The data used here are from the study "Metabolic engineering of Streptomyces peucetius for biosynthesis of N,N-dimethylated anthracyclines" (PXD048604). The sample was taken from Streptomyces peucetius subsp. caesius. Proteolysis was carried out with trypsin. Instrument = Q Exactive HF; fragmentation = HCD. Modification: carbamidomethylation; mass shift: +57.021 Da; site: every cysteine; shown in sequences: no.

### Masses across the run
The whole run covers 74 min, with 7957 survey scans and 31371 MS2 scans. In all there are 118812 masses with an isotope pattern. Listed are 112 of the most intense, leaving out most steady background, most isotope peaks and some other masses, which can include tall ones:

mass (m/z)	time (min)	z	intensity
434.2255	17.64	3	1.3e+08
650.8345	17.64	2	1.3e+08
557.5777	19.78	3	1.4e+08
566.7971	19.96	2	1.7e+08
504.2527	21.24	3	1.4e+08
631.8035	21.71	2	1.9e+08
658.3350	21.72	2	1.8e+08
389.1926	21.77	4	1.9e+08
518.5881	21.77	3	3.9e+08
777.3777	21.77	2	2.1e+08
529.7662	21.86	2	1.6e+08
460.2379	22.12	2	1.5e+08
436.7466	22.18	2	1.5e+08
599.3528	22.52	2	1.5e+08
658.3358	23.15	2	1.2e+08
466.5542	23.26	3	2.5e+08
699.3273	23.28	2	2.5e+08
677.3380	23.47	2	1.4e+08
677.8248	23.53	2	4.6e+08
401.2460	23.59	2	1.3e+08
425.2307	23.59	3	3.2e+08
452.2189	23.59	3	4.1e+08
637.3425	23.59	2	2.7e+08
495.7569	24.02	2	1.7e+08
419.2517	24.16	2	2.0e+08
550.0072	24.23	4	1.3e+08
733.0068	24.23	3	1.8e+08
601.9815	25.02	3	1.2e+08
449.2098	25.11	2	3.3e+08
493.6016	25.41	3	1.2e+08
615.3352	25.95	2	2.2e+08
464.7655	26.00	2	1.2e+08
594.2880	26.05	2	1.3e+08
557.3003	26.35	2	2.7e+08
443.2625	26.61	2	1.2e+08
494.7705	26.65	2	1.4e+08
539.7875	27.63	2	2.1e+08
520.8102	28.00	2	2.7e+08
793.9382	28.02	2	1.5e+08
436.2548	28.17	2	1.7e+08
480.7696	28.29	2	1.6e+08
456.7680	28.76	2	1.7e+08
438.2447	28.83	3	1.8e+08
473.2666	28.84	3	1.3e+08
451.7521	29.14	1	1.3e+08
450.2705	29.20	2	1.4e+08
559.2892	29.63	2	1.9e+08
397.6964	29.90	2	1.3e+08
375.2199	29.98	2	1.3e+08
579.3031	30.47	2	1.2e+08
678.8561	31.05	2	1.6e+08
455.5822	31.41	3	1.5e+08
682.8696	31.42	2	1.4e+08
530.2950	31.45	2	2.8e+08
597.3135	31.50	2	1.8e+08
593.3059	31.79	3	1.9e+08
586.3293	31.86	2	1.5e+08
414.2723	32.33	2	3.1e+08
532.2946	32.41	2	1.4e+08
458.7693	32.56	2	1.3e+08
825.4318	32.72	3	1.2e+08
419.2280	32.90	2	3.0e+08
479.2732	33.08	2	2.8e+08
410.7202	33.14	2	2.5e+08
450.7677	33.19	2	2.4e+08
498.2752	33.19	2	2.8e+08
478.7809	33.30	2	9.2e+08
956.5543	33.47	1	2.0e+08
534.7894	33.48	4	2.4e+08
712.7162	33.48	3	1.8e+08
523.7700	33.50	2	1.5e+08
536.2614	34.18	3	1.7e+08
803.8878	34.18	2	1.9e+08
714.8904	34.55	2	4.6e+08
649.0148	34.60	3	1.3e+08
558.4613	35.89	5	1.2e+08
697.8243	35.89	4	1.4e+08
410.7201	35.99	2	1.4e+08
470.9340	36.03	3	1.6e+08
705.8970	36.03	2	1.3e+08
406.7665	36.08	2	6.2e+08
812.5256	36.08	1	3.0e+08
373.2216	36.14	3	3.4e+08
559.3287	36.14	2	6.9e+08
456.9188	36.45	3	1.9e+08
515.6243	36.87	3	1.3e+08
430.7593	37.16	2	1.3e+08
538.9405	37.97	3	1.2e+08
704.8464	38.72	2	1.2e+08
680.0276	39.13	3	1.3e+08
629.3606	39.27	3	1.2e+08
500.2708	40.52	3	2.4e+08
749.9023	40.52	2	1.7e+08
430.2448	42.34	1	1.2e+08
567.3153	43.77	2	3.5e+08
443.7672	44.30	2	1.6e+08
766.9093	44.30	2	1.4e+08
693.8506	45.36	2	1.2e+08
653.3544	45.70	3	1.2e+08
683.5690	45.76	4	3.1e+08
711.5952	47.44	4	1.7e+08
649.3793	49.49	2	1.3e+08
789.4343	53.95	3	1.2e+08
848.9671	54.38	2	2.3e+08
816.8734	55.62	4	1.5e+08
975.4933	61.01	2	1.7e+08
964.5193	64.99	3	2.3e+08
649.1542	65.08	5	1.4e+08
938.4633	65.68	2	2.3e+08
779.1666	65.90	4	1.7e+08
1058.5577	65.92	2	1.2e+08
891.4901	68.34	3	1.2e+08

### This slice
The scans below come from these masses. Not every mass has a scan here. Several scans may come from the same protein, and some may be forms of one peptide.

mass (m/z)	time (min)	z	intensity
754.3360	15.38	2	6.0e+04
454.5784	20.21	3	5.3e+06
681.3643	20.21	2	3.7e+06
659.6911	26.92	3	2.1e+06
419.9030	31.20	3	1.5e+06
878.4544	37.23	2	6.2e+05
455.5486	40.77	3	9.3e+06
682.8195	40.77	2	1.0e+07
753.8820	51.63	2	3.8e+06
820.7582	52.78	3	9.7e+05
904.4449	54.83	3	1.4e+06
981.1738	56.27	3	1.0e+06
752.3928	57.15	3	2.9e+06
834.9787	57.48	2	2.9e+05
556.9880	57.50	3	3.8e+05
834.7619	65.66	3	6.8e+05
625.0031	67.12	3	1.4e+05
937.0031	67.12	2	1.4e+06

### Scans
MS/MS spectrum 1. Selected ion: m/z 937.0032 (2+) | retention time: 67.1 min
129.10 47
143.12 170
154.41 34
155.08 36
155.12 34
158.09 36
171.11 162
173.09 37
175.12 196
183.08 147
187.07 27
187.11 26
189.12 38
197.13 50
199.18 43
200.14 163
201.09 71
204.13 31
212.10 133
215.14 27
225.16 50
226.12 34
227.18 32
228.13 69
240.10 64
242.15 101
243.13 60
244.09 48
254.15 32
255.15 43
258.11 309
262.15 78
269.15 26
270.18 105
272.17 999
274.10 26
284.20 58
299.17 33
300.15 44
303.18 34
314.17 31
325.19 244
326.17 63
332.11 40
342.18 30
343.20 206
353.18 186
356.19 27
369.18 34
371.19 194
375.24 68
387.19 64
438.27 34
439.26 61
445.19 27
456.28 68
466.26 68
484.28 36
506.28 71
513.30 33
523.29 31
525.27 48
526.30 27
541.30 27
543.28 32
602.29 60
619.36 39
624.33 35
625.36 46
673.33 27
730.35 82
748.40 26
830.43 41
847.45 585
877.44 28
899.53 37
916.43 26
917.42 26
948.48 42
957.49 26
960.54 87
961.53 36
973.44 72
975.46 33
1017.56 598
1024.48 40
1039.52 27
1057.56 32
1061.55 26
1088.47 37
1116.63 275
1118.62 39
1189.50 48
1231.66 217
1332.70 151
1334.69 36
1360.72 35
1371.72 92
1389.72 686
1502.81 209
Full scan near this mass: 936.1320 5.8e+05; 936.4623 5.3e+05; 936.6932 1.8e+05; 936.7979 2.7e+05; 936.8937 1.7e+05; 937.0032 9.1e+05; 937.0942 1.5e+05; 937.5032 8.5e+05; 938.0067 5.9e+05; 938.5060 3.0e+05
Annotation: 175.12 (y1 +R) | 262.15 (y2 +S) | 375.24 (y3 +L) | 506.28 (y4 +M) | 619.36 (y5 +L) | 847.45 (y7 +PM) | 960.54 (y8 +L) | 1017.56 (y9 +G) | 1116.63 (y10 +V) | 1231.66 (y11 +D) | 1332.70 (y12 +T) | 1389.72 (y13 +G) | 1502.81 (y14 +L) | 201.09 (b2 +EA) | 258.11 (b3 +G) | 371.19 (b4 +L) | 484.28 (b5 +L) | 541.30 (b6 +G) | 158.09 (y1-NH3) | 830.43 (y7-NH3) | 1371.72 (y13-H2O) | 183.08 (b2-H2O) | 240.10 (b3-H2O) | 353.18 (b4-H2O) | 466.26 (b5-H2O) | 523.29 (b6-H2O) | 624.33 (b7-H2O) | 173.09 (a2) | 343.20 (a4) | 456.28 (a5) | 513.30 (a6) | 143.12 (int GL-CO) | 171.11 (int GL) | 199.18 (int LL-CO) | 227.18 (int LL) | 242.15 (int AGL) | 270.18 (int VGL) | 274.10 (int GTD) | 284.20 (int GLL) | 342.18 (int LPM) | 387.19 (int LGTD)
ID: EAGLLGTDVGLPMLMLSR
Estimated confidence: almost certain
Source protein: GntR family transcriptional regulator (OGH68_24475, A0ABY6IEH1)

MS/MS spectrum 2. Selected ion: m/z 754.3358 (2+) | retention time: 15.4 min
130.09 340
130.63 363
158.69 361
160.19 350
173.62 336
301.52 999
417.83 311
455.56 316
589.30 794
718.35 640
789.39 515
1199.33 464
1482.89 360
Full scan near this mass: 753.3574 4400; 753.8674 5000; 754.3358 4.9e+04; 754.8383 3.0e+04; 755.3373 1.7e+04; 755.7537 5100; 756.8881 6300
Annotation: 589.30 (y6) | 718.35 (y7 +E) | 789.39 (y8 +A)
ID: TTDGGGTEAEGGAQTR
Estimated confidence: about even
Source protein: GntR family transcriptional regulator (OGH68_24475, A0ABY6IEH1), if the peptide is right

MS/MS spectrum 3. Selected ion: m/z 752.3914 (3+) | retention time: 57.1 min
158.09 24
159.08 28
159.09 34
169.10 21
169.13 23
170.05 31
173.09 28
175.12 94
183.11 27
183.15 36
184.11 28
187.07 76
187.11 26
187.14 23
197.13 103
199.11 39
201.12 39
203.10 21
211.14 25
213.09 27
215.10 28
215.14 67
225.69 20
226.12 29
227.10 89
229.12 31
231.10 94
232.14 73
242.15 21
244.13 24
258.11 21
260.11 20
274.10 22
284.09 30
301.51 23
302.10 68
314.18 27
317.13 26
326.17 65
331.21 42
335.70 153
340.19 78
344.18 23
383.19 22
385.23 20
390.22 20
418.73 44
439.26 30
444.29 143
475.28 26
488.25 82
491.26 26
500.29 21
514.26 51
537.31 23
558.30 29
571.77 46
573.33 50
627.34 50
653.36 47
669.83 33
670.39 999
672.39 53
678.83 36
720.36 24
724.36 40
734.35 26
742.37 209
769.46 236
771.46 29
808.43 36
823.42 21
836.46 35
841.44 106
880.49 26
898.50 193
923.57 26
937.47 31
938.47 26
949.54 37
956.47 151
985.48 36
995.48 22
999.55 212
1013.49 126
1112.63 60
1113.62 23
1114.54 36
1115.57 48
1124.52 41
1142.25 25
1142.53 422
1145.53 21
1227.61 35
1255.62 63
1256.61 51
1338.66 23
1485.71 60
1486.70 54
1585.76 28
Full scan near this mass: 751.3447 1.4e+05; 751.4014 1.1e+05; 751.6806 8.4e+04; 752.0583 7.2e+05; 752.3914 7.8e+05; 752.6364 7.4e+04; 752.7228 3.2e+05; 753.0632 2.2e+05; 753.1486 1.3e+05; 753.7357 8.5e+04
Annotation: 175.12 (y1 +R) | 232.14 (y2 +G) | 331.21 (y3 +V) | 444.29 (y4 +L) | 573.33 (y5 +E) | 670.39 (y6 +P) | 335.70 (y6++) | 769.46 (y7 +V) | 385.23 (y7++) | 898.50 (y8 +E) | 999.55 (y9 +T) | 1112.63 (y10 +L) | 514.26 (b4) | 627.34 (b5 +L) | 314.18 (b5++) | 742.37 (b6 +D) | 841.44 (b7 +V) | 956.47 (b8 +D) | 1013.49 (b9 +G) | 1142.53 (b10 +E) | 571.77 (b10++) | 1255.62 (b11 +L) | 678.83 (b12++ +T) | 1485.71 (b13 +E) | 158.09 (y1-NH3) | 653.36 (y6-NH3) | 880.49 (y8-H2O) | 184.11 (b3-H2O++) | 724.36 (b6-H2O) | 823.42 (b7-H2O) | 938.47 (b8-H2O) | 995.48 (b9-H2O) | 1124.52 (b10-H2O) | 1338.66 (b12-H2O) | 669.83 (b12-H2O++) | 734.35 (b13-H2O++) | 1114.54 (a10) | 159.08 (int GE-CO) | 169.13 (int VP-CO) | 187.07 (int GE) | 187.11 (int DV-CO) | 187.14 (int LT-CO) | 197.13 (int VP) | 199.11 (int PE-CO) | 201.12 (int VE-CO) | 203.10 (int TE-CO) | 213.09 (int TE-H2O) | 215.10 (int DV) | 215.14 (int LT) | 227.10 (int PE) | 229.12 (int VE) | 231.10 (int TE) | 284.09 (int DGE-H2O) | 302.10 (int DGE) | 326.17 (int EVP) | 340.19 (int PEL) | 344.18 (int ELT) | 439.26 (int VPEL)
ID: ERVELDVDGELTEVPELVGR isolated at M+1
Estimated confidence: almost certain

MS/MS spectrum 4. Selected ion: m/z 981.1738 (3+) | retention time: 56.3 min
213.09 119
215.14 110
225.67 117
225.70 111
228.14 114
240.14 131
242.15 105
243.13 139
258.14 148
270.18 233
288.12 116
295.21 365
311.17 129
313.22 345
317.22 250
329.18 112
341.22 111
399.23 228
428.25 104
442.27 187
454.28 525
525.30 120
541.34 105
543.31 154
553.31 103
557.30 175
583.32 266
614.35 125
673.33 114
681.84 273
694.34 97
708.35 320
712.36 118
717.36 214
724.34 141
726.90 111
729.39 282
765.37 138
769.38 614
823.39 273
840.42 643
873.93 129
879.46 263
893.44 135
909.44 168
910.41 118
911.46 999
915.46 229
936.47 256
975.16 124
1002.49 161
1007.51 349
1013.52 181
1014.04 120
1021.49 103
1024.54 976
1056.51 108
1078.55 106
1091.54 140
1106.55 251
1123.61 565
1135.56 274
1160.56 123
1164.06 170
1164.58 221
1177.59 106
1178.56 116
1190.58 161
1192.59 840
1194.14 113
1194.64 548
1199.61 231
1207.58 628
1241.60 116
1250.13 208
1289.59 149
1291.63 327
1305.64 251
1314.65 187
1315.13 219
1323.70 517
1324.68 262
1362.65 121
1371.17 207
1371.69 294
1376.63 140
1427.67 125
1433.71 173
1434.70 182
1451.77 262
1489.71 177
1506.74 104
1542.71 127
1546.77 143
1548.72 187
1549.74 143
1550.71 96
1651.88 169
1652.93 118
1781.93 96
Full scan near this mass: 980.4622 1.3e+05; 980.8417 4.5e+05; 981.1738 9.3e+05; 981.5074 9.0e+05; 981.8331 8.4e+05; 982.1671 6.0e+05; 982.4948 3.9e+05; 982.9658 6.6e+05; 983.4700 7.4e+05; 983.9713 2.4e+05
Annotation: none made
ID: unassigned

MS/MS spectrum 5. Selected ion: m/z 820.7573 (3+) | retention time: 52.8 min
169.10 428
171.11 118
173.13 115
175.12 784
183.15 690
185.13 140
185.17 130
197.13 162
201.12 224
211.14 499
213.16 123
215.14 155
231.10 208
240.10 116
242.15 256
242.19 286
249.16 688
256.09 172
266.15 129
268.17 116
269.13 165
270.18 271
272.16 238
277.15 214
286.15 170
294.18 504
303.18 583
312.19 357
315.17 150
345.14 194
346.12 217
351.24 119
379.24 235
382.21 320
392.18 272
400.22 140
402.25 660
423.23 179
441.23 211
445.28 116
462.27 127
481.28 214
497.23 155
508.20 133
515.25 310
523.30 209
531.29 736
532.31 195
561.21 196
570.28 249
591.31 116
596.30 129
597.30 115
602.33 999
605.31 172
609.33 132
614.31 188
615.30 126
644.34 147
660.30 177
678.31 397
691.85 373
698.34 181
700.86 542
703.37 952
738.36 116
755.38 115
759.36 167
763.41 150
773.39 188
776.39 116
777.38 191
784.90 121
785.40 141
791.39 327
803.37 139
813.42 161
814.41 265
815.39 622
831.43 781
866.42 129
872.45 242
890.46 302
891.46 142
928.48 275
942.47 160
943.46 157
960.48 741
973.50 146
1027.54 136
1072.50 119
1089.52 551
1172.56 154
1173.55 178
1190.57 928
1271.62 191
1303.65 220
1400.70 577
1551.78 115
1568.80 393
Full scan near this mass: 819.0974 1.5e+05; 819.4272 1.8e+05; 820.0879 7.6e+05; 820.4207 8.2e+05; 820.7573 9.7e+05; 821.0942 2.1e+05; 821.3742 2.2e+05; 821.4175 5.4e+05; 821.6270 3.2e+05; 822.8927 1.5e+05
Annotation: 175.12 (y1 +R) | 303.18 (y2 +Q) | 402.25 (y3 +V) | 531.29 (y4 +E) | 266.15 (y4++) | 602.33 (y5 +A) | 703.37 (y6 +T) | 831.43 (y7 +Q) | 960.48 (y8 +E) | 1089.52 (y9 +E) | 1190.57 (y10 +T) | 1303.65 (y11 +L) | 1400.70 (y12 +P) | 700.86 (y12++) | 1568.80 (y14 +PA) | 784.90 (y14++) | 277.15 (b2 +YI) | 392.18 (b3 +D) | 678.31 (b7) | 791.39 (b8 +L) | 890.46 (b9 +V) | 286.15 (y2-NH3) | 813.42 (y7-H2O) | 942.47 (y8-H2O) | 943.46 (y8-NH3) | 1172.56 (y10-H2O) | 691.85 (y12-H2O++) | 776.39 (y14-NH3++) | 660.30 (b7-H2O) | 773.39 (b8-H2O) | 872.45 (b9-H2O) | 249.16 (a2) | 814.41 (prec-NH3+++) | 169.10 (int PA) | 171.11 (int GL) | 183.15 (int PL-CO) | 185.17 (int LV-CO) | 197.13 (int VP) | 211.14 (int PL) | 213.16 (int LV) | 215.14 (int LT) | 231.10 (int TE) | 242.15 (int AGL) | 268.17 (int VPA) | 270.18 (int GLV) | 294.18 (int PLT-H2O) | 312.19 (int PLT) | 345.14 (int DSAA) | 379.24 (int PAPL) | 441.23 (int PLTE) | 570.28 (int PLTEE) | 698.34 (int PLTEEQ) | 785.40 (y14++ 13C) | 1173.55 (y10-H2O 13C)
ID: YIDSAAGLVPAPLTEEQTAEVQR isolated at M+2
Estimated confidence: almost certain
Source protein: D-alanine--D-alanine ligase (ddl, A0ABY6ICB1)

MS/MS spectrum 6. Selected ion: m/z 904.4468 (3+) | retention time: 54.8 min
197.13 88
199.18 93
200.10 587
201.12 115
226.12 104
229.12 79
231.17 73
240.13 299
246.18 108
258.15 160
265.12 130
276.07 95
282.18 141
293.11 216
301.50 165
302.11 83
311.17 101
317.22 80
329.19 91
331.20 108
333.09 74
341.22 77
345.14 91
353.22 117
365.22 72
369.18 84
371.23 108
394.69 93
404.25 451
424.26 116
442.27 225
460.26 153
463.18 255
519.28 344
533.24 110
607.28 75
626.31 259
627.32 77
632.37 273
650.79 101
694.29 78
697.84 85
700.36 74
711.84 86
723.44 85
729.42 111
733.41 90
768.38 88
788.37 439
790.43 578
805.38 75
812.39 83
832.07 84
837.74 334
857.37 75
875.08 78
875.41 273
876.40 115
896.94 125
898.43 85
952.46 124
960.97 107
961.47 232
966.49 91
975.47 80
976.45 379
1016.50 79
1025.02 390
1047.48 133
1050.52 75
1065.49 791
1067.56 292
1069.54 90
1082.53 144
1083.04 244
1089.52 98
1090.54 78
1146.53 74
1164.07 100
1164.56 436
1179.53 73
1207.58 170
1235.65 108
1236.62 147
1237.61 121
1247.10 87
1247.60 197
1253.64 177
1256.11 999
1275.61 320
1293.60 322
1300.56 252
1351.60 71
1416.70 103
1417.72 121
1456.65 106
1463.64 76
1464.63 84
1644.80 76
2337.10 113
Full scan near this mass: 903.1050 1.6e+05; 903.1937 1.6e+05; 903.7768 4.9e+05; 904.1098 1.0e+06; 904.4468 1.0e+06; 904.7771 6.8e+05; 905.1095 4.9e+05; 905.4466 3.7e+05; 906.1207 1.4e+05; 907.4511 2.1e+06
Annotation: 246.18 (y2 +VK) | 317.22 (y3 +A) | 404.25 (y4 +S) | 519.28 (y5 +D) | 632.37 (y6 +I) | 733.41 (y7 +T) | 790.43 (y8 +G) | 1065.49 (y10 +CD) | 533.24 (y10++) | 1164.56 (y11 +V) | 1293.60 (y12 +E) | 1456.65 (y13 +Y) | 258.15 (b2 +EK) | 371.23 (b3 +L) | 442.27 (b4 +A) | 723.44 (b7 +PAL) | 1067.56 (b11) | 1253.64 (b12 +W) | 627.32 (b12++) | 1416.70 (b13 +Y) | 1644.80 (b15 +EV) | 1047.48 (y10-H2O) | 1146.53 (y11-H2O) | 1275.61 (y12-H2O) | 240.13 (b2-H2O) | 353.22 (b3-H2O) | 424.26 (b4-H2O) | 1235.65 (b12-H2O) | 1236.62 (b12-NH3) | 282.18 (int LAP) | 333.09 (int CDG) | 345.14 (int TGAD)
ID: EKLAPALTGADWYEVCDGTIDSAVK isolated at M+2
Estimated confidence: almost certain

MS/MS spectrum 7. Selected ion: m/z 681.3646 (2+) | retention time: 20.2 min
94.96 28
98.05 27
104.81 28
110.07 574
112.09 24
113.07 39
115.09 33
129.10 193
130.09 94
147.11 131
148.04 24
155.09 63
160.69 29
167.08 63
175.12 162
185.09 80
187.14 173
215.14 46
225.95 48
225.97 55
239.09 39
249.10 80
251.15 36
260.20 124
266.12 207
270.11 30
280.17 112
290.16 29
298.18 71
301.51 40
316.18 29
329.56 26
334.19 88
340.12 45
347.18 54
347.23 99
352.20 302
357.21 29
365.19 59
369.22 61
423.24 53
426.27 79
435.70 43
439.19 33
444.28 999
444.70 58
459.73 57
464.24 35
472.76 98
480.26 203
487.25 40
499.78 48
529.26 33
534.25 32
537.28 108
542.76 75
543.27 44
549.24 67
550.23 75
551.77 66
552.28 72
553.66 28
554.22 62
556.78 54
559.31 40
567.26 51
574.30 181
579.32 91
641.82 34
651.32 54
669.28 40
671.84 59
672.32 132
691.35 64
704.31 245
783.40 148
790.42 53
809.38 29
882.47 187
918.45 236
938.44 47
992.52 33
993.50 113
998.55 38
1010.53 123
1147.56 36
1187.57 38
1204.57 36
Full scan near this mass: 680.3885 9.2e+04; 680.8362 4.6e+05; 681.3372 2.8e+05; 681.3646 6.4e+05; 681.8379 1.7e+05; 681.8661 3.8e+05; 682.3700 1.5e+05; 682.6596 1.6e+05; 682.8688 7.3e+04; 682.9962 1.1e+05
Annotation: 147.11 (y1 +K) | 260.20 (y2 +L) | 347.23 (y3 +S) | 444.28 (y4 +P) | 559.31 (y5 +D) | 783.40 (y7 +SH) | 882.47 (y8 +V) | 1010.53 (y9 +Q) | 574.30 (y10++ +H) | 215.14 (b2 +TL) | 352.20 (b3 +H) | 480.26 (b4 +Q) | 579.32 (b5 +V) | 918.45 (b8 +SHD) | 459.73 (b8++) | 551.77 (b10++ +PS) | 129.10 (y1-H2O) | 130.09 (y1-NH3) | 426.27 (y4-H2O) | 992.52 (y9-H2O) | 993.50 (y9-NH3) | 334.19 (b3-H2O) | 542.76 (b10-H2O++) | 187.14 (a2) | 167.08 (int PS-H2O) | 185.09 (int PS) | 251.15 (int LH) | 266.12 (int HQ) | 280.17 (int PSL-H2O) | 298.18 (int PSL) | 340.12 (int SHD) | 365.19 (int HQV) | 439.19 (int VSHD) | 110.07 (imm(H))
ID: TLHQVSHDPSLK
Estimated confidence: almost certain

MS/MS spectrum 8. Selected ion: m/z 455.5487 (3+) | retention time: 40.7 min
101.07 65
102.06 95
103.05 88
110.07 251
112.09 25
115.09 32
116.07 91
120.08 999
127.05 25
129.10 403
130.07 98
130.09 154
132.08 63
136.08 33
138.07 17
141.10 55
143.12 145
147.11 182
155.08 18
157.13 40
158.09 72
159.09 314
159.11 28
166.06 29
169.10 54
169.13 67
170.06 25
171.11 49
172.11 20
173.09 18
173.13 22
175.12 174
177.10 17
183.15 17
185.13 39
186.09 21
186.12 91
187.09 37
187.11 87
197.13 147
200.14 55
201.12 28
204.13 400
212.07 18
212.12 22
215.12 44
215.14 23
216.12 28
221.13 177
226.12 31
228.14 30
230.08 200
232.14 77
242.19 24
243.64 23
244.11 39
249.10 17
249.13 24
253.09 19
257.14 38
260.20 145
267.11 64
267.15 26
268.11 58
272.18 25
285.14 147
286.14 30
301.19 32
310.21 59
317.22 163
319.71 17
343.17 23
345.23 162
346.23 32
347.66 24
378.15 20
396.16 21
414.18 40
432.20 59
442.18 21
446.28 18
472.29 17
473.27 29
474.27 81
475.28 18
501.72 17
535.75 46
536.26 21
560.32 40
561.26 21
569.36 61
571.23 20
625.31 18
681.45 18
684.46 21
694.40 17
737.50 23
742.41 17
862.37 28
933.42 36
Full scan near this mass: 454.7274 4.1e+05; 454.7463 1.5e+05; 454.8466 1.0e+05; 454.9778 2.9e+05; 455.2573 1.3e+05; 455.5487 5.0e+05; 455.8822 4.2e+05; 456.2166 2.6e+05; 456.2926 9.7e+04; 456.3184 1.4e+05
Annotation: 147.11 (y1 +K) | 204.13 (y2 +G) | 317.22 (y3 +I) | 159.11 (y3++) | 560.32 (y5 +GW) | 933.42 (y8 +EED) | 535.75 (y9++ +H) | 432.20 (b3 +FFH) | 129.10 (y1-H2O) | 130.09 (y1-NH3) | 186.12 (y2-H2O) | 187.11 (y2-NH3) | 243.64 (y4-NH3++) | 414.18 (int FHE) | 102.06 (imm(E)) | 110.07 (imm(H)) | 120.08 (imm(F)) | 159.09 (imm(W))
ID: FFHEEDGWIGK
Estimated confidence: almost certain

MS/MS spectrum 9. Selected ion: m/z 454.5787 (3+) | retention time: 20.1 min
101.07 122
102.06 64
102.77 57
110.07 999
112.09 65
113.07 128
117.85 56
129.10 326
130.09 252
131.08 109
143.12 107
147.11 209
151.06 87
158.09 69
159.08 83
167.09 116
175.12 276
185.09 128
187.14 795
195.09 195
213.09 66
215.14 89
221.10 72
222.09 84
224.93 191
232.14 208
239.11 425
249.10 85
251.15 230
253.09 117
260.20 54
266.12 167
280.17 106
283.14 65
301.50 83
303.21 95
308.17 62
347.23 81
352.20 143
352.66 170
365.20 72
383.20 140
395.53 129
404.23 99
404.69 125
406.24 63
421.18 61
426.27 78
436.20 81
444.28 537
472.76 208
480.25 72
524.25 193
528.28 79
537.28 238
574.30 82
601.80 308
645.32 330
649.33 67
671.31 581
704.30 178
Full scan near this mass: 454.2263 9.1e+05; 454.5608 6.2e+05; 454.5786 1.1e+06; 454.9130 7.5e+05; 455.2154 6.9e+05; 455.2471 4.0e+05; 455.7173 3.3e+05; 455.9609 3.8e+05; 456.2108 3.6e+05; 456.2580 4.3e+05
Same neutral mass as scan 7, at another charge and at about the same time. Shared peaks include scan 7's b2, b3, b4, y1, y2, y3, y4 and y10++.
Annotation: 147.11 (y1 +K) | 260.20 (y2 +L) | 347.23 (y3 +S) | 444.28 (y4 +P) | 574.30 (y10++) | 215.14 (b2 +TL) | 352.20 (b3 +H) | 480.25 (b4 +Q) | 129.10 (y1-H2O) | 130.09 (y1-NH3) | 426.27 (y4-H2O) | 383.20 (y7-H2O++) | 649.33 (b6-NH3) | 187.14 (a2) | 365.20 (int HQV) | 101.07 (imm(Q)) | 110.07 (imm(H))
ID: TLHQVSHDPSLK
Estimated confidence: almost certain

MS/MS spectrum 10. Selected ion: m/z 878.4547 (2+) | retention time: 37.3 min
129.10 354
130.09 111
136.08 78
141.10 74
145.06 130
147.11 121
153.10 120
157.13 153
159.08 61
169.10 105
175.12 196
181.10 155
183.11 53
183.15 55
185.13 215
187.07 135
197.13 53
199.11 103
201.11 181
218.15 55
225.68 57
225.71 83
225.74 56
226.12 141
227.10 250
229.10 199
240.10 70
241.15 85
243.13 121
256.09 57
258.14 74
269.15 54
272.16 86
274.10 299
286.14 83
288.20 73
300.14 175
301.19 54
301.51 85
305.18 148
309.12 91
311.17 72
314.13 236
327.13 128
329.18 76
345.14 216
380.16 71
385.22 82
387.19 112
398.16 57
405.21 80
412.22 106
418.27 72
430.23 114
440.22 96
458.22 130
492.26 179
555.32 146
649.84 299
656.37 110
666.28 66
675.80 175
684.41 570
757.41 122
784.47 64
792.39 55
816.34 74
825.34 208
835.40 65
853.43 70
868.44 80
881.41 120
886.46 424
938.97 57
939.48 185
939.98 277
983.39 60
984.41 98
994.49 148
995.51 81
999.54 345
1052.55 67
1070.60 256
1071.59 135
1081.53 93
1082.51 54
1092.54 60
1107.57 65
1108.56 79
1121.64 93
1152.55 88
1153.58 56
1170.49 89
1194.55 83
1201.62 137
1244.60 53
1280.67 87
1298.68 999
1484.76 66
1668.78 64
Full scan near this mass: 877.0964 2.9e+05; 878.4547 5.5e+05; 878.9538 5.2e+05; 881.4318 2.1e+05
Annotation: 147.11 (y1 +K) | 218.15 (y2 +A) | 305.18 (y3 +S) | 418.27 (y4 +L) | 555.32 (y5 +H) | 656.37 (y6 +T) | 757.41 (y7 +T) | 886.46 (y8 +E) | 999.54 (y9 +I) | 1201.62 (y11 +MA) | 1298.68 (y12 +P) | 649.84 (y12++) | 185.13 (b2 +LA) | 272.16 (b3 +S) | 329.18 (b4 +G) | 458.22 (b5 +E) | 129.10 (y1-H2O) | 130.09 (y1-NH3) | 868.44 (y8-H2O) | 1280.67 (y12-H2O) | 311.17 (b4-H2O) | 440.22 (b5-H2O) | 1082.51 (b11-H2O) | 157.13 (a2) | 301.19 (a4) | 430.23 (a5) | 256.09 (int SGE-H2O) | 274.10 (int SGE) | 300.14 (int PMA) | 345.14 (int ASGE)
ID: LASGEPMAIETTHLSAK
Estimated confidence: almost certain
Source protein: GntR family transcriptional regulator (OGH68_24475, A0ABY6IEH1)

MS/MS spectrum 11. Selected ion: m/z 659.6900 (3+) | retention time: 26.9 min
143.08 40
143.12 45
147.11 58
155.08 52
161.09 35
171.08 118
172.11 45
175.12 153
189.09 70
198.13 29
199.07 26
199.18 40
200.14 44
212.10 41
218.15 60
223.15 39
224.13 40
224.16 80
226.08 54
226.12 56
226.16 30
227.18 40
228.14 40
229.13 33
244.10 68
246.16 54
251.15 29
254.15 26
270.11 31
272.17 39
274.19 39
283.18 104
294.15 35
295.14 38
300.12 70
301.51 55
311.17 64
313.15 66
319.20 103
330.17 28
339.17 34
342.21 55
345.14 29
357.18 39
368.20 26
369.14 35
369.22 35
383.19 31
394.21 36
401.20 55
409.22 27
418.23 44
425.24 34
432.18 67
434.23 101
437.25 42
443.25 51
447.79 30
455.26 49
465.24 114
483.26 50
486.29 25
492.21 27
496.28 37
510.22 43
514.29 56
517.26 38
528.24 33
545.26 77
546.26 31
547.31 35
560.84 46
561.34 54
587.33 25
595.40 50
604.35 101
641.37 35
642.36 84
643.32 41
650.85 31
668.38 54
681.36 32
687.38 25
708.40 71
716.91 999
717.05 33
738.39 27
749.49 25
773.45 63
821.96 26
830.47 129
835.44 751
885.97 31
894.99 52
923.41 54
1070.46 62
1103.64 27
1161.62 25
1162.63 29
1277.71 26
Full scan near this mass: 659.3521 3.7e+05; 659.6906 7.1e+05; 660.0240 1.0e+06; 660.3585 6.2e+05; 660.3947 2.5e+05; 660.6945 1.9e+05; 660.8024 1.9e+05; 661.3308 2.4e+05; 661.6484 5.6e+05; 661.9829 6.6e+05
Annotation: 175.12 (y1 +R) | 272.17 (y2 +P) | 447.79 (y7++) | 560.84 (y9++ +PE) | 604.35 (y10++ +S) | 668.38 (y11++ +Q) | 716.91 (y12++ +P) | 773.45 (y13++ +L) | 830.47 (y14++ +N) | 894.99 (y15++ +E) | 189.09 (b2 +ST) | 432.18 (b4 +EN) | 545.26 (b5 +L) | 749.49 (y6-NH3) | 1103.64 (y9-NH3) | 708.40 (y12-NH3++) | 821.96 (y14-NH3++) | 171.08 (b2-H2O) | 300.12 (b3-H2O) | 528.24 (b5-NH3) | 161.09 (a2) | 295.14 (int PQS-H2O) | 313.15 (int PQS) | 339.17 (int ENL-H2O) | 345.14 (int TEN) | 357.18 (int ENL) | 561.34 (y9++ 13C)
ID: STENLPQSPEQPLRKPR
Estimated confidence: almost certain
Source protein: D-alanine--D-alanine ligase (ddl, A0ABY6ICB1)

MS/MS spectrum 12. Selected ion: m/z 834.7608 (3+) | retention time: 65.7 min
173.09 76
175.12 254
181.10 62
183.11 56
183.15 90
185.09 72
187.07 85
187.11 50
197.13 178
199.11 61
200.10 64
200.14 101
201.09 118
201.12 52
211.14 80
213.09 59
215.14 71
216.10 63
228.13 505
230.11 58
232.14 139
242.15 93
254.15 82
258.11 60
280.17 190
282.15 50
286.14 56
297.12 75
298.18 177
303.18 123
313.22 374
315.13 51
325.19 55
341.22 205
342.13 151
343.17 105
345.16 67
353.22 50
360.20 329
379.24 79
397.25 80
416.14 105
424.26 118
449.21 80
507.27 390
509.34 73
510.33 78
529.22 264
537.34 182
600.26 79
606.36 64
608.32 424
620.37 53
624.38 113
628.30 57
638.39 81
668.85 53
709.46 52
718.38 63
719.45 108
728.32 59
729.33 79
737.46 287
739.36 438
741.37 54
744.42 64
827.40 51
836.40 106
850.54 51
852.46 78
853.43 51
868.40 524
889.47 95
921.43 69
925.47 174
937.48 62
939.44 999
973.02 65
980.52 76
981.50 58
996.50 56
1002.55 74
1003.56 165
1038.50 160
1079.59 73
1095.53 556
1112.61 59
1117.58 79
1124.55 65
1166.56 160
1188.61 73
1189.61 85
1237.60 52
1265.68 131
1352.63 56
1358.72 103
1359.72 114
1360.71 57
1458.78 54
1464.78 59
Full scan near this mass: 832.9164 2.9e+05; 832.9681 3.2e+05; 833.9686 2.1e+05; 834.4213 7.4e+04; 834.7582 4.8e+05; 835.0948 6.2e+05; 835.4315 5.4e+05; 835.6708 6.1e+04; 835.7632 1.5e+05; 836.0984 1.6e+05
Annotation: 175.12 (y1 +R) | 232.14 (y2 +G) | 303.18 (y3 +A) | 360.20 (y4 +G) | 507.27 (y5 +F) | 608.32 (y6 +T) | 739.36 (y7 +M) | 868.40 (y8 +E) | 939.44 (y9 +A) | 1038.50 (y10 +V) | 1095.53 (y11 +G) | 1166.56 (y12 +A) | 1237.60 (y13 +A) | 1352.63 (y14 +D) | 228.13 (b3 +IGG) | 341.22 (b4 +L) | 537.34 (b6 +PV) | 638.39 (b7 +T) | 737.46 (b8 +V) | 850.54 (b9 +L) | 1265.68 (b13) | 1464.78 (b16 +AAG) | 921.43 (y9-H2O) | 620.37 (b7-H2O) | 719.45 (b8-H2O) | 200.14 (a3) | 313.22 (a4) | 509.34 (a6) | 709.46 (a8) | 173.09 (int AE-CO) | 183.11 (int VT-H2O) | 183.15 (int LP-CO) | 187.07 (int DA) | 197.13 (int PV) | 200.10 (int AAG) | 201.09 (int AE) | 201.12 (int VT) | 211.14 (int LP) | 258.11 (int ADA) | 280.17 (int PVT-H2O) | 298.18 (int PVT) | 315.13 (int DAAG) | 325.19 (int GGLP) | 416.14 (int NDAD) | 510.33 (int PVTVL) | 624.38 (int PVTVLN)
ID: IGGLPVTVLNDADAAGVAEMTFGAGR
Estimated confidence: almost certain

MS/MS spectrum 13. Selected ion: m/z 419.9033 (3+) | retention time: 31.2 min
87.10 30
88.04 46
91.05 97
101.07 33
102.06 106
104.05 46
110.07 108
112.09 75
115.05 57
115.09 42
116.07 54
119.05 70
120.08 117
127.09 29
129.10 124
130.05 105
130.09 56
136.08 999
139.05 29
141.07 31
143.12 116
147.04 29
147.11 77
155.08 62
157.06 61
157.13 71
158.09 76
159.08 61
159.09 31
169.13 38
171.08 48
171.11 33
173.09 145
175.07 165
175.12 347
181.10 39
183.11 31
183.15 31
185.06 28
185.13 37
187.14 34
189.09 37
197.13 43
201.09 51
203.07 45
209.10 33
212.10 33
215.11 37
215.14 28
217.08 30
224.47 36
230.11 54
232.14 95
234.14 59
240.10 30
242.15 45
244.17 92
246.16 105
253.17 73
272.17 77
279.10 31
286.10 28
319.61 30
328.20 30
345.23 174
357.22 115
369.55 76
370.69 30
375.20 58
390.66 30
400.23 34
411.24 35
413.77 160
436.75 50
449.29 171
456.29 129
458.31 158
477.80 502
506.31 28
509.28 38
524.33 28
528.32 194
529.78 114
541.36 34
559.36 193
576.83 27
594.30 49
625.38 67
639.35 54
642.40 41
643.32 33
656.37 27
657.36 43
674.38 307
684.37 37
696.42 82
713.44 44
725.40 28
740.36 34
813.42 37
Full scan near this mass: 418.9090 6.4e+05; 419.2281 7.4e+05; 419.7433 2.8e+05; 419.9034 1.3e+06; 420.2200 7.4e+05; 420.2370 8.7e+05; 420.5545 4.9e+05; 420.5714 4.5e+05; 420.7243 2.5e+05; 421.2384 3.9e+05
Annotation: 175.12 (y1 +R) | 272.17 (y2 +P) | 541.36 (y4 +IR) | 642.40 (y5 +T) | 713.44 (y6 +A) | 357.22 (y6++) | 413.77 (y7++ +L) | 449.29 (y8++ +A) | 477.80 (y9++ +G) | 528.32 (y10++ +T) | 203.07 (b2 +DS) | 158.09 (y1-NH3) | 411.24 (y3-NH3) | 524.33 (y4-NH3) | 625.38 (y5-NH3) | 696.42 (y6-NH3) | 185.06 (b2-H2O) | 286.10 (b3-H2O) | 88.04 (a1) | 175.07 (a2) | 212.10 (int TGA-H2O) | 230.11 (int TGA) | 242.15 (int GAL) | 112.09 (imm(R-NH3))
ID: DSTGALATIRPR
Estimated confidence: almost certain
Source protein: Pirin family protein (OGH68_33880, A0ABY6IG33)

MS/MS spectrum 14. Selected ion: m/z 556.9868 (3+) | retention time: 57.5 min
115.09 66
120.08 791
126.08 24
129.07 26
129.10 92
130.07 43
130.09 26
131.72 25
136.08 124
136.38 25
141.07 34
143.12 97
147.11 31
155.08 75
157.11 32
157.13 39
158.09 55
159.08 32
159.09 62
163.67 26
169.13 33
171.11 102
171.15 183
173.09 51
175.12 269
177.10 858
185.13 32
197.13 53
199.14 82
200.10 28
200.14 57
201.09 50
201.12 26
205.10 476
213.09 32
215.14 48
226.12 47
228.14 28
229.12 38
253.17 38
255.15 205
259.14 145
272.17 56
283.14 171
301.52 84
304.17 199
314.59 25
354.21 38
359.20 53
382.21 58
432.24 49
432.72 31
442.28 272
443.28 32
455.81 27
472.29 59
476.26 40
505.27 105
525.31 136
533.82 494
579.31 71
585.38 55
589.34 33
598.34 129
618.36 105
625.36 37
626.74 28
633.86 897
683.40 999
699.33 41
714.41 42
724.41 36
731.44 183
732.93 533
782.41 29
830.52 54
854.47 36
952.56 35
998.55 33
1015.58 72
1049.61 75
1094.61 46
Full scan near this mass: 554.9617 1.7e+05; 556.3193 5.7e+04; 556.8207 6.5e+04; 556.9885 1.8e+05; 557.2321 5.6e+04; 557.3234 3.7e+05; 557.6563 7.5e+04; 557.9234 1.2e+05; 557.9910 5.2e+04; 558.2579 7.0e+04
Annotation: 175.12 (y1 +R) | 272.17 (y2 +P) | 359.20 (y3 +S) | 472.29 (y4 +L) | 585.38 (y5 +L) | 714.41 (y6 +E) | 533.82 (y9++ +PVR) | 598.34 (y10++ +E) | 633.86 (y11++ +A) | 683.40 (y12++ +V) | 732.93 (y13++ +V) | 205.10 (b2 +GF) | 304.17 (b3 +V) | 157.11 (y1-H2O) | 158.09 (y1-NH3) | 255.15 (y2-NH3) | 228.14 (y4-NH3++) | 952.56 (y8-NH3) | 1049.61 (y9-NH3) | 525.31 (y9-NH3++) | 589.34 (y10-H2O++) | 625.36 (y11-NH3++) | 177.10 (a2) | 143.12 (int VA-CO) | 169.13 (int PV-CO) | 171.11 (int VA) | 171.15 (int VV-CO) | 173.09 (int AE-CO) | 197.13 (int PV) | 199.14 (int VV) | 201.09 (int AE) | 201.12 (int LS) | 120.08 (imm(F))
ID: GFVVAEPVRELLSPR
Estimated confidence: almost certain
Source protein: Pirin family protein (OGH68_33880, A0ABY6IG33)

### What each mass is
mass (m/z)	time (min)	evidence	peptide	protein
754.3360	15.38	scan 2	TTDGGGTEAEGGAQTR (uncertain)	GntR family transcriptional regulator (A0ABY6IEH1), if the peptide is right
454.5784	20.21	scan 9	TLHQVSHDPSLK	-
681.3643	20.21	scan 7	TLHQVSHDPSLK	-
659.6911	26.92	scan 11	STENLPQSPEQPLRKPR	ddl
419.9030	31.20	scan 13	DSTGALATIRPR	Pirin family protein (A0ABY6IG33)
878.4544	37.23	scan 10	LASGEPMAIETTHLSAK	GntR family transcriptional regulator (A0ABY6IEH1)
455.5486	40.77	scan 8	FFHEEDGWIGK	-
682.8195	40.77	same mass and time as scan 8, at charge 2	FFHEEDGWIGK	-
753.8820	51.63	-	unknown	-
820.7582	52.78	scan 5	YIDSAAGLVPAPLTEEQTAEVQR isolated at M+2	ddl
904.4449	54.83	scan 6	EKLAPALTGADWYEVCDGTIDSAVK isolated at M+2	-
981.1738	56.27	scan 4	unknown	-
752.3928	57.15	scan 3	ERVELDVDGELTEVPELVGR isolated at M+1	-
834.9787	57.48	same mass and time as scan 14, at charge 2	GFVVAEPVRELLSPR	Pirin family protein (A0ABY6IG33)
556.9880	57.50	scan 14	GFVVAEPVRELLSPR	Pirin family protein (A0ABY6IG33)
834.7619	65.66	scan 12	IGGLPVTVLNDADAAGVAEMTFGAGR	-
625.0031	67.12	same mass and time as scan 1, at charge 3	EAGLLGTDVGLPMLMLSR	GntR family transcriptional regulator (A0ABY6IEH1)
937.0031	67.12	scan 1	EAGLLGTDVGLPMLMLSR	GntR family transcriptional regulator (A0ABY6IEH1)

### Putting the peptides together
- Scans 1 and 10: 2 peptides of GntR family transcriptional regulator (OGH68_24475, A0ABY6IEH1). These scans cover residues 145-161 and 204-221 of its 254 residues. Scan 2 may belong here too.
- Scans 5 and 11: 2 peptides of D-alanine--D-alanine ligase (ddl, A0ABY6ICB1). These scans cover residues 2-18 and 289-311 of its 385 residues.
- Scans 13 and 14: 2 peptides of Pirin family protein (OGH68_33880, A0ABY6IG33). These scans cover residues 17-31 and 98-109 of its 321 residues.